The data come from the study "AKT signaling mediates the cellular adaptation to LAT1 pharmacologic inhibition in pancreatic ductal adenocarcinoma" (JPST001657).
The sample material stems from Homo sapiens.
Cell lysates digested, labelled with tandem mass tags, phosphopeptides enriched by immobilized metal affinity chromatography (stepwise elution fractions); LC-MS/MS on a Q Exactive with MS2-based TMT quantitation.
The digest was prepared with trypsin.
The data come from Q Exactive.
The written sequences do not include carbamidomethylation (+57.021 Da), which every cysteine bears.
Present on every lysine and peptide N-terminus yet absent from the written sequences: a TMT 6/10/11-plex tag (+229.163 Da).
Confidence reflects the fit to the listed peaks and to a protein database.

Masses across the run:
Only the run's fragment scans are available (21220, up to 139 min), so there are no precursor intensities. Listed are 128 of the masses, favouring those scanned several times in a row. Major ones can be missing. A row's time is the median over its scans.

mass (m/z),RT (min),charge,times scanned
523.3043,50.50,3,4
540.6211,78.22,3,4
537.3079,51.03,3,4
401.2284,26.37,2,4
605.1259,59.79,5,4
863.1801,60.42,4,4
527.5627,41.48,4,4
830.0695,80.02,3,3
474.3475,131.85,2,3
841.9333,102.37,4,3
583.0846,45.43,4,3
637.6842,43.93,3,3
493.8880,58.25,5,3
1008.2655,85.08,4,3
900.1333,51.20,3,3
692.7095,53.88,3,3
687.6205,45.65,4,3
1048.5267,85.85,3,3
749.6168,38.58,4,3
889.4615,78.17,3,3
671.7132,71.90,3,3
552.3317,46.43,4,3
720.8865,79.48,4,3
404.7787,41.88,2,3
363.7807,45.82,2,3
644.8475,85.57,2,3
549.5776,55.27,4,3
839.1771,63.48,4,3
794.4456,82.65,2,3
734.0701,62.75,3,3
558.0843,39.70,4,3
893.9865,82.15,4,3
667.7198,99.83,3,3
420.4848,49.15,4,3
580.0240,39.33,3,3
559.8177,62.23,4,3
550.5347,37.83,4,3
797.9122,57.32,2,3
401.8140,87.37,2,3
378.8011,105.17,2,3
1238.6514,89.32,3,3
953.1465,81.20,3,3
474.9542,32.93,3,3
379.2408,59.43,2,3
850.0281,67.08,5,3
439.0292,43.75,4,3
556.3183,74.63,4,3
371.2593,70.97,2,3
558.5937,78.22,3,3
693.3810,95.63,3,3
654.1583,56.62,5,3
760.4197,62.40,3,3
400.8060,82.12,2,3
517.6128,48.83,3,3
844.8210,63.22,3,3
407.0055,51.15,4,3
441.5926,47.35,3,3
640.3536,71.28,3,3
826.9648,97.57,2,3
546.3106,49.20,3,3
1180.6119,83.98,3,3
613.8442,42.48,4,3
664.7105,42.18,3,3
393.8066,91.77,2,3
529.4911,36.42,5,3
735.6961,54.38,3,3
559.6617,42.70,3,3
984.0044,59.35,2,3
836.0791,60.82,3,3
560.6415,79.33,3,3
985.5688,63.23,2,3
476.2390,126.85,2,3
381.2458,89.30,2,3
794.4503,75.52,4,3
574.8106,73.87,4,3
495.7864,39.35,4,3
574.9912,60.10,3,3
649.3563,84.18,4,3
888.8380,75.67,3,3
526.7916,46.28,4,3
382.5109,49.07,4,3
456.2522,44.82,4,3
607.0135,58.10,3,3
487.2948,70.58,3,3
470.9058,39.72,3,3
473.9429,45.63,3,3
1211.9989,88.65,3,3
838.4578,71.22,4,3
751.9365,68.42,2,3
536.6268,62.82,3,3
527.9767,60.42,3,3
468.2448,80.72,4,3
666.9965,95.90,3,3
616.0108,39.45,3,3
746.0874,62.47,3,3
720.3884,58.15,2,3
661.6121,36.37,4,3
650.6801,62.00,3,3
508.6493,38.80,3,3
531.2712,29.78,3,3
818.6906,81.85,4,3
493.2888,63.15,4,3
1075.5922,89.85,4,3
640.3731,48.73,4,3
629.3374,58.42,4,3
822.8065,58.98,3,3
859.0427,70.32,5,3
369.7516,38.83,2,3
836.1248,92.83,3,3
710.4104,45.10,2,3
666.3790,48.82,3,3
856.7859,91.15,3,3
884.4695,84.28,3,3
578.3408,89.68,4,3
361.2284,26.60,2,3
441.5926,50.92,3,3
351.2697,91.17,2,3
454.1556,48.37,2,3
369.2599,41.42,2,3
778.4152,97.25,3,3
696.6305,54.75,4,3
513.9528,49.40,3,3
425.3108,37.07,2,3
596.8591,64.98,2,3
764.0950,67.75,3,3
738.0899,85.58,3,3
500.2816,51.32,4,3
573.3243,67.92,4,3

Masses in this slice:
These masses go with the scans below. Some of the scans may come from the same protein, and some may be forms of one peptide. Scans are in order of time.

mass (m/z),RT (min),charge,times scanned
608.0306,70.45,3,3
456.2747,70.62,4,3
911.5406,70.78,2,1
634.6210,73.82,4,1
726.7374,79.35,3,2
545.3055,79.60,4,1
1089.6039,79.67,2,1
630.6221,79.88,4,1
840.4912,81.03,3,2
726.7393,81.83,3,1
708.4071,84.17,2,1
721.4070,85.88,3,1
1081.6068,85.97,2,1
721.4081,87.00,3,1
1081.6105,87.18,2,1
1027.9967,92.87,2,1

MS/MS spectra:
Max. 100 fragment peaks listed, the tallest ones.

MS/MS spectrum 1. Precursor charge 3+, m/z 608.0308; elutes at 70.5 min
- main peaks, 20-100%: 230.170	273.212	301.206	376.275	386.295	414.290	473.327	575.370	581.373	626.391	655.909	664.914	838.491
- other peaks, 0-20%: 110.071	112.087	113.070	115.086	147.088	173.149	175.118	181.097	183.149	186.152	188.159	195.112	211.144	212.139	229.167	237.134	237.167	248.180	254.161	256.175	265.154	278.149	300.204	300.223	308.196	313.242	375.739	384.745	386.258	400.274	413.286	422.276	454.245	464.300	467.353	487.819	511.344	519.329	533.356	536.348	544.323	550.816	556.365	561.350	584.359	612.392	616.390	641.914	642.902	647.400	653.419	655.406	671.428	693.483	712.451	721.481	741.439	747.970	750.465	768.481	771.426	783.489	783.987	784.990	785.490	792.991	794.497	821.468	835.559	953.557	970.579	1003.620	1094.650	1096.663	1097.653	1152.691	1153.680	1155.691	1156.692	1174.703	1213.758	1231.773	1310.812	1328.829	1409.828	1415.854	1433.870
Peptide call: ALPPLPRPPT[Phospho]PK
Reliability: 99%
Source protein: NAD-dependent protein deacylase sirtuin-6 (SIRT6, Q8N6T7)
Fragment assignments: 376.275 [y1], 473.327 [y2], 237.167 [y2²⁺], 301.206 [b1], 414.290 [b2], 511.344 [b3], 721.481 [b5], 487.819 [b7²⁺], 536.348 [b8²⁺], 556.365 [y3-H3PO4], 653.419 [y4-H3PO4], 750.465 [y5-H3PO4], 375.739 [y5-H3PO4²⁺], 1003.620 [y7-H3PO4], 1213.758 [y9-H3PO4], 1310.812 [y10-H3PO4], 655.909 [y10-H3PO4²⁺], 712.451 [y11-H3PO4²⁺], 626.391 [b10-H3PO4²⁺], 273.212 [a1], 386.295 [a2], 693.483 [a5], 575.370 [parent-H3PO4³⁺], 183.149 [internal LP-CO], 195.112 [internal PP], 211.144 [internal LP], 254.161 [internal PR], 308.196 [internal LPP], 464.300 [internal PLPR], 561.350 [internal PPLPR], 112.087 [imm R-NH3], 230.170 [cleaved tag]

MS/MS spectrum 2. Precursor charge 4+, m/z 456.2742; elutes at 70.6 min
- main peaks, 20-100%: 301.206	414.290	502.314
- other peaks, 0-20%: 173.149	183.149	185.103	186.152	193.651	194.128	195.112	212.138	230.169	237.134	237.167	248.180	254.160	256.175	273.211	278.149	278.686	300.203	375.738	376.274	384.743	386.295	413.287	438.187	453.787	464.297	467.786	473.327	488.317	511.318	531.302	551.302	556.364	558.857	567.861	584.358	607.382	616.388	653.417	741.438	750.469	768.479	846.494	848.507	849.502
Same neutral mass as scan 1, at another charge and at about the same time. The peaks in common include scan 1's b1, b2, y1, y2 and y2²⁺.
Peptide call: ALPPLPRPPT[Phospho]PK
Reliability: 99%
Source protein: NAD-dependent protein deacylase sirtuin-6 (SIRT6, Q8N6T7)
Fragment assignments: 376.274 [y1], 473.327 [y2], 237.167 [y2²⁺], 551.302 [y7²⁺], 301.206 [b1], 414.290 [b2], 556.364 [y3-H3PO4], 278.686 [y3-H3PO4²⁺], 653.417 [y4-H3PO4], 750.469 [y5-H3PO4], 375.738 [y5-H3PO4²⁺], 453.787 [y6-H3PO4²⁺], 502.314 [y7-H3PO4²⁺], 558.857 [y8-H3PO4²⁺], 607.382 [y9-H3PO4²⁺], 273.211 [a1], 386.295 [a2], 195.112 [internal PP], 254.160 [internal PR], 464.297 [internal PLPR], 230.169 [cleaved tag]

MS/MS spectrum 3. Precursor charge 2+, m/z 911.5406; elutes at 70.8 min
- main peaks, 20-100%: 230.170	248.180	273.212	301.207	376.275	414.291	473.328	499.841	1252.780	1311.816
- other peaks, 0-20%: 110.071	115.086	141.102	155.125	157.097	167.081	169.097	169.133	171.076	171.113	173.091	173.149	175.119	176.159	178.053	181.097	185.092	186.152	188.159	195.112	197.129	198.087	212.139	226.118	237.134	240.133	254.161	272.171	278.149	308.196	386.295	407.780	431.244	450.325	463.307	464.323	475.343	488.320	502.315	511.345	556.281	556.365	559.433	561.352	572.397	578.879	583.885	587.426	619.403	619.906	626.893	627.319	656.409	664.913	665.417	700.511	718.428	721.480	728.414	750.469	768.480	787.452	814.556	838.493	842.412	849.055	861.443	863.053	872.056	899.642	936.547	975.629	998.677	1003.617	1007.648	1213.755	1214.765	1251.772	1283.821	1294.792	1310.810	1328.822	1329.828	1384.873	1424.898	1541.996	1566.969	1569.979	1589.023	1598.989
The same neutral mass as scan 2, in a different charge state and at about the same time. Recurring here: scan 2's b1, b2, y1 and y2.
Peptide call: ALPPLPRPPT[Phospho]PK
Reliability: 99%
Source protein: NAD-dependent protein deacylase sirtuin-6 (SIRT6, Q8N6T7)
Fragment assignments: 376.275 [y1], 473.328 [y2], 301.207 [b1], 414.291 [b2], 511.345 [b3], 721.480 [b5], 556.365 [y3-H3PO4], 750.469 [y5-H3PO4], 1003.617 [y7-H3PO4], 502.315 [y7-H3PO4²⁺], 1213.755 [y9-H3PO4], 1310.810 [y10-H3PO4], 1251.772 [b10-H3PO4], 273.212 [a1], 386.295 [a2], 308.196 [internal LPP], 561.352 [internal PPLPR], 230.170 [cleaved tag]

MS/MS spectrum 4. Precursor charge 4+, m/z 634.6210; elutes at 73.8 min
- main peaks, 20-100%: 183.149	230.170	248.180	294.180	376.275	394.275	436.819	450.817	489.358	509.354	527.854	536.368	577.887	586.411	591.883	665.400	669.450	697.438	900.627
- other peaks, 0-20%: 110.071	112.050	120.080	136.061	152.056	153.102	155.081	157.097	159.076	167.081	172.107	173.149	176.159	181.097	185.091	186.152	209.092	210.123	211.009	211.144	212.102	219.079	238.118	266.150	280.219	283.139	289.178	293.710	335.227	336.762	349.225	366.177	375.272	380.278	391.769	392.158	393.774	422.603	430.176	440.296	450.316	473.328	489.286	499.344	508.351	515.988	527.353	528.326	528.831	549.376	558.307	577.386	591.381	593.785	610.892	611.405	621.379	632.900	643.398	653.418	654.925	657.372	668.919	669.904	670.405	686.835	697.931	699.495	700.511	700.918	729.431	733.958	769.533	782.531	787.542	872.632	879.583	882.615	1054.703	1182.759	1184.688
Peptide call: KISLPGQM[Oxidation]AGTPIT[Phospho]PLK
Reliability: 99%
Source protein: Golgi reassembly-stacking protein 2 (GORASP2, Q9H8Y8)
Fragment assignments: 376.275 [y1], 489.358 [y2], 586.411 [y3], 293.710 [y3²⁺], 489.286 [y6²⁺], 700.511 [b2], 787.542 [b3], 394.275 [b3²⁺], 900.627 [b4], 450.817 [b4²⁺], 499.344 [b5²⁺], 1054.703 [b6], 527.854 [b6²⁺], 1182.759 [b7], 591.883 [b7²⁺], 665.400 [b8²⁺], 700.918 [b9²⁺], 729.431 [b10²⁺], 669.450 [y4-H3PO4], 335.227 [y4-H3PO4²⁺], 782.531 [y5-H3PO4], 391.769 [y5-H3PO4²⁺], 879.583 [y6-H3PO4], 440.296 [y6-H3PO4²⁺], 769.533 [b3-H2O], 882.615 [b4-H2O], 872.632 [a4], 155.081 [internal PG], 159.076 [internal GT], 183.149 [internal LP-CO], 211.144 [internal LP], 219.079 [internal M[Oxidation]A], 283.139 [internal PGQ], 392.158 [internal PIT[Phospho]], 430.176 [internal PGQM[Oxidation]], 230.170 [cleaved tag]

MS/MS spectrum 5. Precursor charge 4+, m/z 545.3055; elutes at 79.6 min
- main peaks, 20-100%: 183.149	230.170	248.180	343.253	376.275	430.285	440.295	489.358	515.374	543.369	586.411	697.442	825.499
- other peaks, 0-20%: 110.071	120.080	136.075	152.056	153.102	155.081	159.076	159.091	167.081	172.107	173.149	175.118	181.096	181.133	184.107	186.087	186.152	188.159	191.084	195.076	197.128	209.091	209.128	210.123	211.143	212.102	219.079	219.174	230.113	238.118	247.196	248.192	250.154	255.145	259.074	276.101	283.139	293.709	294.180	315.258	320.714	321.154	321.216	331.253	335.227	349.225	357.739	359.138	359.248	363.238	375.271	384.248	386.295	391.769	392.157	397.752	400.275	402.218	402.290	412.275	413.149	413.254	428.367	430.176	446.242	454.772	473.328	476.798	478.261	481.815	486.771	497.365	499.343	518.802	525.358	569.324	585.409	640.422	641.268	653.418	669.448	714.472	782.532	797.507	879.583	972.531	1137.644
Relative to scan 4, the neutral mass is about 357.26 Da lighter. Shared peaks include that scan's y1, y2, y3 and y3²⁺. Shifted by that mass: scan 4's b2 to 343.253 (b1 here), b3 to 430.285 (b2 here), b4 to 543.369 (b3 here), b6 to 697.442 (b5 here), b7 to 825.499 (b6 here).
Peptide call: ISLPGQM[Oxidation]AGTPIT[Phospho]PLK
Reliability: 99%
Source protein: Golgi reassembly-stacking protein 2 (GORASP2, Q9H8Y8)
Fragment assignments: 376.275 [y1], 489.358 [y2], 586.411 [y3], 293.709 [y3²⁺], 343.253 [b1], 430.285 [b2], 543.369 [b3], 640.422 [b4], 697.442 [b5], 825.499 [b6], 972.531 [b7], 359.248 [y1-NH3], 669.448 [y4-H3PO4], 335.227 [y4-H3PO4²⁺], 782.532 [y5-H3PO4], 391.769 [y5-H3PO4²⁺], 879.583 [y6-H3PO4], 440.295 [y6-H3PO4²⁺], 412.275 [b2-H2O], 525.358 [b3-H2O], 1137.644 [b10-CH4SO], 315.258 [a1], 402.290 [a2], 515.374 [a3], 797.507 [a6], 155.081 [internal PG], 159.076 [internal GT], 183.149 [internal LP-CO], 186.087 [internal GQ], 191.084 [internal M[Oxidation]A-CO], 211.143 [internal LP], 212.102 [internal AGT-H2O], 219.079 [internal M[Oxidation]A], 230.113 [internal AGT], 276.101 [internal QM[Oxidation]], 283.139 [internal PGQ], 392.157 [internal PIT[Phospho]], 430.176 [internal PGQM[Oxidation]], 230.170 [cleaved tag]

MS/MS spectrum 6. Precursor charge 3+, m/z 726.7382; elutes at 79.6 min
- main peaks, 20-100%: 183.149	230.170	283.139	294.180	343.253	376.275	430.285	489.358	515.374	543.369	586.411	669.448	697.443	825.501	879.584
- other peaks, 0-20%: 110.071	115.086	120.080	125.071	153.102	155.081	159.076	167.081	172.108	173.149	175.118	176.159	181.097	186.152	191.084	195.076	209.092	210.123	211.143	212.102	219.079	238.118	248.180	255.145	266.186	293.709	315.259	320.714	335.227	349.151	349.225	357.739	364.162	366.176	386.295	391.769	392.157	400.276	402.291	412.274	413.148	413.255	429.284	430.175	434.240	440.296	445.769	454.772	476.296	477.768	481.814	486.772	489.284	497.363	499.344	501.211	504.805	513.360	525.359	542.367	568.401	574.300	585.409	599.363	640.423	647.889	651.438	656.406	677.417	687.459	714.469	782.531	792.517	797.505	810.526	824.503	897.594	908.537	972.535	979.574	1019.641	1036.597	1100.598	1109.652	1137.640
Same neutral mass as scan 5, at another charge and at about the same time. Recurring here: scan 5's b4, b5, b6, b7, y1, y2, y3 and y3²⁺.
Peptide call: ISLPGQM[Oxidation]AGTPIT[Phospho]PLK
Reliability: 99%
Source protein: Golgi reassembly-stacking protein 2 (GORASP2, Q9H8Y8)
Fragment assignments: 376.275 [y1], 489.358 [y2], 586.411 [y3], 293.709 [y3²⁺], 489.284 [y6²⁺], 343.253 [b1], 430.285 [b2], 543.369 [b3], 640.423 [b4], 697.443 [b5], 825.501 [b6], 972.535 [b7], 1100.598 [b9], 568.401 [y3-H2O], 669.448 [y4-H3PO4], 335.227 [y4-H3PO4²⁺], 782.531 [y5-H3PO4], 391.769 [y5-H3PO4²⁺], 879.584 [y6-H3PO4], 440.296 [y6-H3PO4²⁺], 412.274 [b2-H2O], 525.359 [b3-H2O], 908.537 [b7-CH4SO], 979.574 [b8-CH4SO], 1036.597 [b9-CH4SO], 1137.640 [b10-CH4SO], 315.259 [a1], 402.291 [a2], 515.374 [a3], 797.505 [a6], 155.081 [internal PG], 159.076 [internal GT], 183.149 [internal LP-CO], 191.084 [internal M[Oxidation]A-CO], 211.143 [internal LP], 219.079 [internal M[Oxidation]A], 283.139 [internal PGQ], 392.157 [internal PIT[Phospho]], 430.175 [internal PGQM[Oxidation]], 501.211 [internal PGQM[Oxidation]A], 230.170 [cleaved tag]

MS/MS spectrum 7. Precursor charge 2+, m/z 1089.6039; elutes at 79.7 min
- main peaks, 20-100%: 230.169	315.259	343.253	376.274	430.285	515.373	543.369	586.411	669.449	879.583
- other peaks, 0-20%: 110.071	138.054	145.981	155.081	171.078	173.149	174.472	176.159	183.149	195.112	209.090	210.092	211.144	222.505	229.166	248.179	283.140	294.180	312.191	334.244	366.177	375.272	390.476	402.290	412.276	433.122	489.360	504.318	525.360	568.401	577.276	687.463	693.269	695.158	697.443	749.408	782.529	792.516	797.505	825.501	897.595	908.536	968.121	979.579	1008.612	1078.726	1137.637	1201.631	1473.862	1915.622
The same neutral mass as scan 5, in a different charge state and at about the same time. Recurring here: that scan's b1, b2, b3, b5, b6, y1, y2 and y3.
Peptide call: ISLPGQM[Oxidation]AGTPIT[Phospho]PLK
Reliability: 98%
Source protein: Golgi reassembly-stacking protein 2 (GORASP2, Q9H8Y8)
Fragment assignments: 376.274 [y1], 489.360 [y2], 586.411 [y3], 343.253 [b1], 430.285 [b2], 543.369 [b3], 697.443 [b5], 825.501 [b6], 1201.631 [b10], 568.401 [y3-H2O], 669.449 [y4-H3PO4], 749.408 [y4-H2O], 782.529 [y5-H3PO4], 879.583 [y6-H3PO4], 412.276 [b2-H2O], 525.360 [b3-H2O], 908.536 [b7-CH4SO], 979.579 [b8-CH4SO], 1137.637 [b10-CH4SO], 315.259 [a1], 402.290 [a2], 515.373 [a3], 797.505 [a6], 155.081 [internal PG], 183.149 [internal LP-CO], 211.144 [internal LP], 283.140 [internal PGQ], 294.180 [internal TPI-H2O], 312.191 [internal TPI], 230.169 [cleaved tag]

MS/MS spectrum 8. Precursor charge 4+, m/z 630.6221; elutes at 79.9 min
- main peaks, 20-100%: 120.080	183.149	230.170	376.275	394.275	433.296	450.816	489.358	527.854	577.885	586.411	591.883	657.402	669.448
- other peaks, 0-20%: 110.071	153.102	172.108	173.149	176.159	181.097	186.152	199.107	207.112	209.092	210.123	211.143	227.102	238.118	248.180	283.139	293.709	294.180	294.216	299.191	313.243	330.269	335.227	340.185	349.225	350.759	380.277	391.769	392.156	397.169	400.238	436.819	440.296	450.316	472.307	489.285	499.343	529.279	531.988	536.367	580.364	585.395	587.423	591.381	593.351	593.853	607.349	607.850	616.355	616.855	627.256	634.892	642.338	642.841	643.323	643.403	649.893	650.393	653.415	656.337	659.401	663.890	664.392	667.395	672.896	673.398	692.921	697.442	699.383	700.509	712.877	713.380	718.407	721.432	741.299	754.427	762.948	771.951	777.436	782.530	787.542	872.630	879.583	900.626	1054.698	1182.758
Against scan 4, this peptide measures about 16.00 Da lighter. The peaks in common include that scan's b6²⁺, b7, b7²⁺, y1, y2, y3, y3²⁺ and y6²⁺. Moved by the same mass, divided by the ion's charge: scan 4's b8²⁺ to 657.402, b9²⁺ to 692.921, b10²⁺ to 721.432.
Peptide call: KISLPGQMAGTPIT[Phospho]PLK
Reliability: 99%
Source protein: Golgi reassembly-stacking protein 2 (GORASP2, Q9H8Y8)
Fragment assignments: 376.275 [y1], 489.358 [y2], 586.411 [y3], 293.709 [y3²⁺], 489.285 [y6²⁺], 587.423 [b1], 294.216 [b1²⁺], 700.509 [b2], 350.759 [b2²⁺], 787.542 [b3], 394.275 [b3²⁺], 900.626 [b4], 450.816 [b4²⁺], 499.343 [b5²⁺], 1054.698 [b6], 527.854 [b6²⁺], 1182.758 [b7], 591.883 [b7²⁺], 657.402 [b8²⁺], 692.921 [b9²⁺], 721.432 [b10²⁺], 771.951 [b11²⁺], 669.448 [y4-H3PO4], 335.227 [y4-H3PO4²⁺], 782.530 [y5-H3PO4], 391.769 [y5-H3PO4²⁺], 879.583 [y6-H3PO4], 440.296 [y6-H3PO4²⁺], 762.948 [b11-H2O²⁺], 872.630 [a4], 181.097 [internal TP-H2O], 183.149 [internal LP-CO], 199.107 [internal TP], 211.143 [internal LP], 283.139 [internal PGQ], 392.156 [internal PIT[Phospho]], 230.170 [cleaved tag]

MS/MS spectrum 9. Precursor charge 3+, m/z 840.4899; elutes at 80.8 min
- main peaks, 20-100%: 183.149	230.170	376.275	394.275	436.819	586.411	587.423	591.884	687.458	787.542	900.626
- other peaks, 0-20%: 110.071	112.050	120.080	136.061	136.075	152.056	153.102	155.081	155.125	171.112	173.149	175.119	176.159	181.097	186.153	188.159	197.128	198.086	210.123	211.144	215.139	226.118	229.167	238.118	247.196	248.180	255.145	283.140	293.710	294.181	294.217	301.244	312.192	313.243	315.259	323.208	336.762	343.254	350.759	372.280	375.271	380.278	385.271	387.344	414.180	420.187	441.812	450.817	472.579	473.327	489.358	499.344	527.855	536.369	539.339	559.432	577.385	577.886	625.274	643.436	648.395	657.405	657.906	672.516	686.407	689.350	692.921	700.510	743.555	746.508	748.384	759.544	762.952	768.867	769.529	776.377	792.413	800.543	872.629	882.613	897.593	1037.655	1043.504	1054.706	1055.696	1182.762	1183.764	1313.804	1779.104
The same neutral mass as scan 8, at another charge. A modification may sit on another residue here, which would move the fragments between the two sites. The peaks in common include that scan's b7, b7²⁺, b8²⁺, b9²⁺, y1, y2, y3 and y3²⁺.
Peptide call: KISLPGQMAGT[Phospho]PITPLK
Reliability: 99%
Source protein: Golgi reassembly-stacking protein 2 (GORASP2, Q9H8Y8)
Fragment assignments: 376.275 [y1], 489.358 [y2], 586.411 [y3], 293.710 [y3²⁺], 687.458 [y4], 800.543 [y5], 897.593 [y6], 587.423 [b1], 294.217 [b1²⁺], 700.510 [b2], 350.759 [b2²⁺], 787.542 [b3], 394.275 [b3²⁺], 900.626 [b4], 450.817 [b4²⁺], 499.344 [b5²⁺], 1054.706 [b6], 527.855 [b6²⁺], 1182.762 [b7], 591.884 [b7²⁺], 1313.804 [b8], 657.405 [b8²⁺], 692.921 [b9²⁺], 1037.655 [y8-H3PO4], 769.529 [b3-H2O], 385.271 [b3-H2O²⁺], 882.613 [b4-H2O], 441.812 [b4-H2O²⁺], 648.395 [b8-H2O²⁺], 762.952 [b11-H3PO4²⁺], 559.432 [a1], 672.516 [a2], 759.544 [a3], 872.629 [a4], 155.081 [internal PG], 183.149 [internal LP-CO], 197.128 [internal IT-H2O], 211.144 [internal LP], 215.139 [internal IT], 283.140 [internal PGQ], 294.181 [internal PIT-H2O], 312.192 [internal PIT], 414.180 [internal PGQM], 230.170 [cleaved tag], 657.906 [b8²⁺ iso1], 1183.764 [b7 iso1]

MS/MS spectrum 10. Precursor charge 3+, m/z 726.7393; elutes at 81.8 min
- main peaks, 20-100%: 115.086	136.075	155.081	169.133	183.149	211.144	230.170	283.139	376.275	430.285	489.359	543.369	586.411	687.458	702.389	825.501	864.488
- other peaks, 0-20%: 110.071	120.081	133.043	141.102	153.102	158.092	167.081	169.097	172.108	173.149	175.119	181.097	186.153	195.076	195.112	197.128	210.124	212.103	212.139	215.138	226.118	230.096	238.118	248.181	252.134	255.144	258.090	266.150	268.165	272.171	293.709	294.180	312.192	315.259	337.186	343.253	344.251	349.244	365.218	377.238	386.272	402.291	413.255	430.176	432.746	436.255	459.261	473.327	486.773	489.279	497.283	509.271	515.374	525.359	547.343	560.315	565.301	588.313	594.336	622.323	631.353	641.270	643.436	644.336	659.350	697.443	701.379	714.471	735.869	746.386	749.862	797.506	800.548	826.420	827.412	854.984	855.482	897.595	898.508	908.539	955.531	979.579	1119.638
The same neutral mass as scan 7, at another charge, but 2 min later. A modification may sit on another residue here, which would move the fragments between the two sites. Recurring here: that scan's b1, b2, b3, b5, b6, y1, y2 and y3.
Peptide call: ISLPGQM[Oxidation]AGT[Phospho]PITPLK
Reliability: 99%
Source protein: Golgi reassembly-stacking protein 2 (GORASP2, Q9H8Y8)
Fragment assignments: 376.275 [y1], 489.359 [y2], 586.411 [y3], 293.709 [y3²⁺], 687.458 [y4], 800.548 [y5], 897.595 [y6], 343.253 [b1], 430.285 [b2], 543.369 [b3], 697.443 [b5], 825.501 [b6], 525.359 [b3-H2O], 908.539 [b7-CH4SO], 979.579 [b8-CH4SO], 315.259 [a1], 402.291 [a2], 515.374 [a3], 797.506 [a6], 268.165 [internal LPG], 283.139 [internal PGQ], 294.180 [internal PIT-H2O], 312.192 [internal PIT], 430.176 [internal PGQM[Oxidation]], 230.170 [cleaved tag]

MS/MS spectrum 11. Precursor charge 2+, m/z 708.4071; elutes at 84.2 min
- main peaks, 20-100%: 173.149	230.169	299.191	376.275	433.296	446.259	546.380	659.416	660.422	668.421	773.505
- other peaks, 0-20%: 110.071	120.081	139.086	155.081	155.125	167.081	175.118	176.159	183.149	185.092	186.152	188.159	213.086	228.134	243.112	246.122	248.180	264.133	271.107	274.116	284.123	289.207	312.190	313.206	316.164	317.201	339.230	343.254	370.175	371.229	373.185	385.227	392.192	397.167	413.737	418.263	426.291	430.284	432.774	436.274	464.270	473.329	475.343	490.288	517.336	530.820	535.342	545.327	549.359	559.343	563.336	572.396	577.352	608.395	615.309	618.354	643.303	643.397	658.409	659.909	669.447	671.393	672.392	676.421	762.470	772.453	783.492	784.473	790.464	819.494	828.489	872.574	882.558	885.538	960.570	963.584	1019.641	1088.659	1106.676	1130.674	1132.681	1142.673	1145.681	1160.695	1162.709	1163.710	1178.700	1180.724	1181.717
Peptide call: S[Phospho]FVLNLGK
Reliability: 99%
Source protein: Galectin-1 (LGALS1, P09382)
Fragment assignments: 376.275 [y1], 433.296 [y2], 546.380 [y3], 660.422 [y4], 773.505 [y5], 872.574 [y6], 1019.641 [y7], 397.167 [b1], 643.303 [b3], 643.397 [y4-NH3], 446.259 [b2-H3PO4], 545.327 [b3-H3PO4], 658.409 [b4-H3PO4], 772.453 [b5-H3PO4], 885.538 [b6-H3PO4], 615.309 [a3], 659.416 [parent-H3PO4²⁺], 120.081 [imm F], 230.169 [cleaved tag]

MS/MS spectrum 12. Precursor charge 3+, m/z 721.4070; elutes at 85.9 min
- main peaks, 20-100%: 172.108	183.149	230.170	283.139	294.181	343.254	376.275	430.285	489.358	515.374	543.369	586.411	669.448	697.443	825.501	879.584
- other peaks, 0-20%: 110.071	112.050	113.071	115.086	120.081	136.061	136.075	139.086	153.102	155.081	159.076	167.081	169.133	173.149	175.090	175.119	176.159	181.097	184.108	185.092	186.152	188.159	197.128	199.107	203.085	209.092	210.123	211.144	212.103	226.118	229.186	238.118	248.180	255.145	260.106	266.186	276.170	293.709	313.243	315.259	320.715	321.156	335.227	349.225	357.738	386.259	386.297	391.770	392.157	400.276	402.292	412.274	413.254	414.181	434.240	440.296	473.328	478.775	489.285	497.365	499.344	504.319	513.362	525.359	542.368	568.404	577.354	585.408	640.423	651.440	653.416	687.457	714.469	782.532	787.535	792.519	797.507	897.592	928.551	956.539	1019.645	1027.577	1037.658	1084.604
Compared with scan 6, the neutral mass is about 15.99 Da lighter. The peaks in common include that scan's b4, b5, b6, y1, y2, y3, y3²⁺ and y6²⁺. Moved by the same mass: scan 6's b7 to 956.539, b9 to 1084.604.
Peptide call: ISLPGQMAGTPIT[Phospho]PLK
Reliability: 99%
Source protein: Golgi reassembly-stacking protein 2 (GORASP2, Q9H8Y8)
Fragment assignments: 376.275 [y1], 489.358 [y2], 586.411 [y3], 293.709 [y3²⁺], 489.285 [y6²⁺], 343.254 [b1], 430.285 [b2], 543.369 [b3], 640.423 [b4], 697.443 [b5], 825.501 [b6], 956.539 [b7], 1027.577 [b8], 1084.604 [b9], 568.404 [y3-H2O], 669.448 [y4-H3PO4], 335.227 [y4-H3PO4²⁺], 782.532 [y5-H3PO4], 391.770 [y5-H3PO4²⁺], 879.584 [y6-H3PO4], 440.296 [y6-H3PO4²⁺], 1037.658 [y8-H3PO4], 412.274 [b2-H2O], 525.359 [b3-H2O], 315.259 [a1], 402.292 [a2], 515.374 [a3], 797.507 [a6], 928.551 [a7], 155.081 [internal PG], 159.076 [internal GT], 175.090 [internal MA-CO], 181.097 [internal TP-H2O], 183.149 [internal LP-CO], 199.107 [internal TP], 203.085 [internal MA], 211.144 [internal LP], 260.106 [internal QM], 283.139 [internal PGQ], 392.157 [internal PIT[Phospho]], 414.181 [internal PGQM], 230.170 [cleaved tag]

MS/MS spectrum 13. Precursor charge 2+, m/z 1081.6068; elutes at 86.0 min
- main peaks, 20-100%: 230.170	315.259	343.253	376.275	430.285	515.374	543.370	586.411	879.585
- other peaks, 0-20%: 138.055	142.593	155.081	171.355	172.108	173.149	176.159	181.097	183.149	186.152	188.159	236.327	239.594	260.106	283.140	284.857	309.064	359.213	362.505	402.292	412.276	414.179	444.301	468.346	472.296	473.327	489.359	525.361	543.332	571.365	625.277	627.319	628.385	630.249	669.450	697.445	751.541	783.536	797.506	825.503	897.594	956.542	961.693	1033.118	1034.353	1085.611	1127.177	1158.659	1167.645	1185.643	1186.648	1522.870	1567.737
Same neutral mass as scan 12, in a different charge state and at about the same time. Recurring here: scan 12's b2, b3, b5, b6, b7, y1, y2 and y3.
Peptide call: ISLPGQMAGTPIT[Phospho]PLK
Reliability: 98%
Source protein: Golgi reassembly-stacking protein 2 (GORASP2, Q9H8Y8)
Fragment assignments: 376.275 [y1], 489.359 [y2], 586.411 [y3], 343.253 [b1], 430.285 [b2], 543.370 [b3], 697.445 [b5], 825.503 [b6], 956.542 [b7], 1185.643 [b10], 669.450 [y4-H3PO4], 879.585 [y6-H3PO4], 412.276 [b2-H2O], 525.361 [b3-H2O], 1167.645 [b10-H2O], 315.259 [a1], 402.292 [a2], 515.374 [a3], 797.506 [a6], 155.081 [internal PG], 260.106 [internal QM], 283.140 [internal PGQ], 414.179 [internal PGQM], 230.170 [cleaved tag], 1186.648 [b10 iso1]

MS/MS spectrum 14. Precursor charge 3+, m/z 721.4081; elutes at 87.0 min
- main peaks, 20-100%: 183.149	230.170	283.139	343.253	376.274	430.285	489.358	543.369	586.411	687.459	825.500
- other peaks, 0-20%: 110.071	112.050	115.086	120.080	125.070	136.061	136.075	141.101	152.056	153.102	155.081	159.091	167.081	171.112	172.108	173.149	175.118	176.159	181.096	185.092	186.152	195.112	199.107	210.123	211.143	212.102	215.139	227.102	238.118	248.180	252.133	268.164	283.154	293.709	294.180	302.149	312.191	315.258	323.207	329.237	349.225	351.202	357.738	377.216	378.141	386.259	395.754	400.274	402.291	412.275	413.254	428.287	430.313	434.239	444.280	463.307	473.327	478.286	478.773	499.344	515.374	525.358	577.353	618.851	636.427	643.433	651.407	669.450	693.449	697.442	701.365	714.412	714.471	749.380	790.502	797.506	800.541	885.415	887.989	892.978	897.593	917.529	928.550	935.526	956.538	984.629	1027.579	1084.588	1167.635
Same precursor as scan 12. A modification may sit on another residue here, which would move the fragments between the two sites. The peaks in common include that scan's b5, b6, b7, b8, y1, y2, y3 and y3²⁺.
Peptide call: ISLPGQMAGT[Phospho]PITPLK
Reliability: 99%
Source protein: Golgi reassembly-stacking protein 2 (GORASP2, Q9H8Y8)
Fragment assignments: 376.274 [y1], 489.358 [y2], 586.411 [y3], 293.709 [y3²⁺], 687.459 [y4], 800.541 [y5], 897.593 [y6], 343.253 [b1], 430.285 [b2], 543.369 [b3], 697.442 [b5], 825.500 [b6], 956.538 [b7], 1027.579 [b8], 669.450 [y4-H2O], 412.275 [b2-H2O], 525.358 [b3-H2O], 1167.635 [b10-H3PO4], 315.258 [a1], 402.291 [a2], 515.374 [a3], 797.506 [a6], 928.550 [a7], 155.081 [internal PG], 171.112 [internal TP-CO], 181.096 [internal TP-H2O], 183.149 [internal LP-CO], 199.107 [internal TP], 211.143 [internal LP], 215.139 [internal IT], 268.164 [internal LPG], 283.139 [internal PGQ], 294.180 [internal PIT-H2O], 312.191 [internal PIT], 230.170 [cleaved tag]

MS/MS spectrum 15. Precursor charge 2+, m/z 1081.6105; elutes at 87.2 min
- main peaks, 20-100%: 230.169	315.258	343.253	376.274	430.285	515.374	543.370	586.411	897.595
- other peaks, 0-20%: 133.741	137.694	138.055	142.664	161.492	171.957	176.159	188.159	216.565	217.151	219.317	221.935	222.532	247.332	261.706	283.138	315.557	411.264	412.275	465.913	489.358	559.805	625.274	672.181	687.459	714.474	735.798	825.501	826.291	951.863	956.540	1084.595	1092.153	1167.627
The same neutral mass as scan 14, at another charge and at about the same time. The peaks in common include that scan's b3, b6, b7, y1, y2, y3, y4 and y6.
Peptide call: ISLPGQMAGT[Phospho]PITPLK
Reliability: 99%
Source protein: Golgi reassembly-stacking protein 2 (GORASP2, Q9H8Y8)
Fragment assignments: 376.274 [y1], 489.358 [y2], 586.411 [y3], 687.459 [y4], 897.595 [y6], 343.253 [b1], 430.285 [b2], 543.370 [b3], 825.501 [b6], 956.540 [b7], 1084.595 [b9], 559.805 [y8-NH3²⁺], 412.275 [b2-H2O], 1167.627 [b10-H3PO4], 315.258 [a1], 515.374 [a3], 283.138 [internal PGQ], 230.169 [cleaved tag]

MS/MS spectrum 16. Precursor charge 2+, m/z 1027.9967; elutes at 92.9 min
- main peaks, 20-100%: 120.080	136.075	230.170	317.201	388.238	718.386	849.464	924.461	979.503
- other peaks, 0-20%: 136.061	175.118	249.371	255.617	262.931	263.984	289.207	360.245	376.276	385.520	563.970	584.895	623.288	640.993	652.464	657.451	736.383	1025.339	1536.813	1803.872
Peptide call: SAFSNLFGGEPLS[Phospho]YTR
Reliability: 45%
Not ruled out: SAFSNLFGGEPLSYT[Phospho]R, 45%
Positional isomers that this scan does not fully resolve.
Source protein: Transferrin receptor protein 1 (TFRC, P02786)
Fragment assignments (top candidate): 175.118 [y1], 317.201 [b1], 388.238 [b2], 736.383 [b5], 849.464 [b6], 979.503 [b7-NH3], 289.207 [a1], 360.245 [a2], 120.080 [imm F], 136.075 [imm Y], 230.170 [cleaved tag]

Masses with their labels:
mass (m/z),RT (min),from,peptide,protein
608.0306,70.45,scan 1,ALPPLPRPPT[Phospho]PK,SIRT6
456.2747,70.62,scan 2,ALPPLPRPPT[Phospho]PK,SIRT6
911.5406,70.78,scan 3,ALPPLPRPPT[Phospho]PK,SIRT6
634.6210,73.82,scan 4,KISLPGQM[Oxidation]AGTPIT[Phospho]PLK,GORASP2
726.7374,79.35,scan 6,ISLPGQM[Oxidation]AGTPIT[Phospho]PLK,GORASP2
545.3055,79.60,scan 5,ISLPGQM[Oxidation]AGTPIT[Phospho]PLK,GORASP2
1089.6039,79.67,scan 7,ISLPGQM[Oxidation]AGTPIT[Phospho]PLK,GORASP2
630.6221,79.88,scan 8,KISLPGQMAGTPIT[Phospho]PLK,GORASP2
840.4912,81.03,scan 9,KISLPGQMAGT[Phospho]PITPLK,GORASP2
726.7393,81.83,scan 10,ISLPGQM[Oxidation]AGT[Phospho]PITPLK,GORASP2
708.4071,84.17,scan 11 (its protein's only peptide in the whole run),S[Phospho]FVLNLGK,LGALS1 (rests on one peptide)
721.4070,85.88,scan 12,ISLPGQMAGTPIT[Phospho]PLK,GORASP2
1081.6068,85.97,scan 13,ISLPGQMAGTPIT[Phospho]PLK,GORASP2
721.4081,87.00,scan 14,ISLPGQMAGT[Phospho]PITPLK,GORASP2
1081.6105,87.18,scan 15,ISLPGQMAGT[Phospho]PITPLK,GORASP2
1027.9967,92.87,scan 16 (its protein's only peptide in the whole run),SAFSNLFGGEPLS[Phospho]YTR (site uncertain),TFRC (rests on one peptide)

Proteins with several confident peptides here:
- Scans 4, 5, 6, 7, 8, 9, 10, 12, 13, 14 and 15: 2 peptides of Golgi reassembly-stacking protein 2 (GORASP2, Q9H8Y8). These scans cover residues 212-228 of its 452 residues.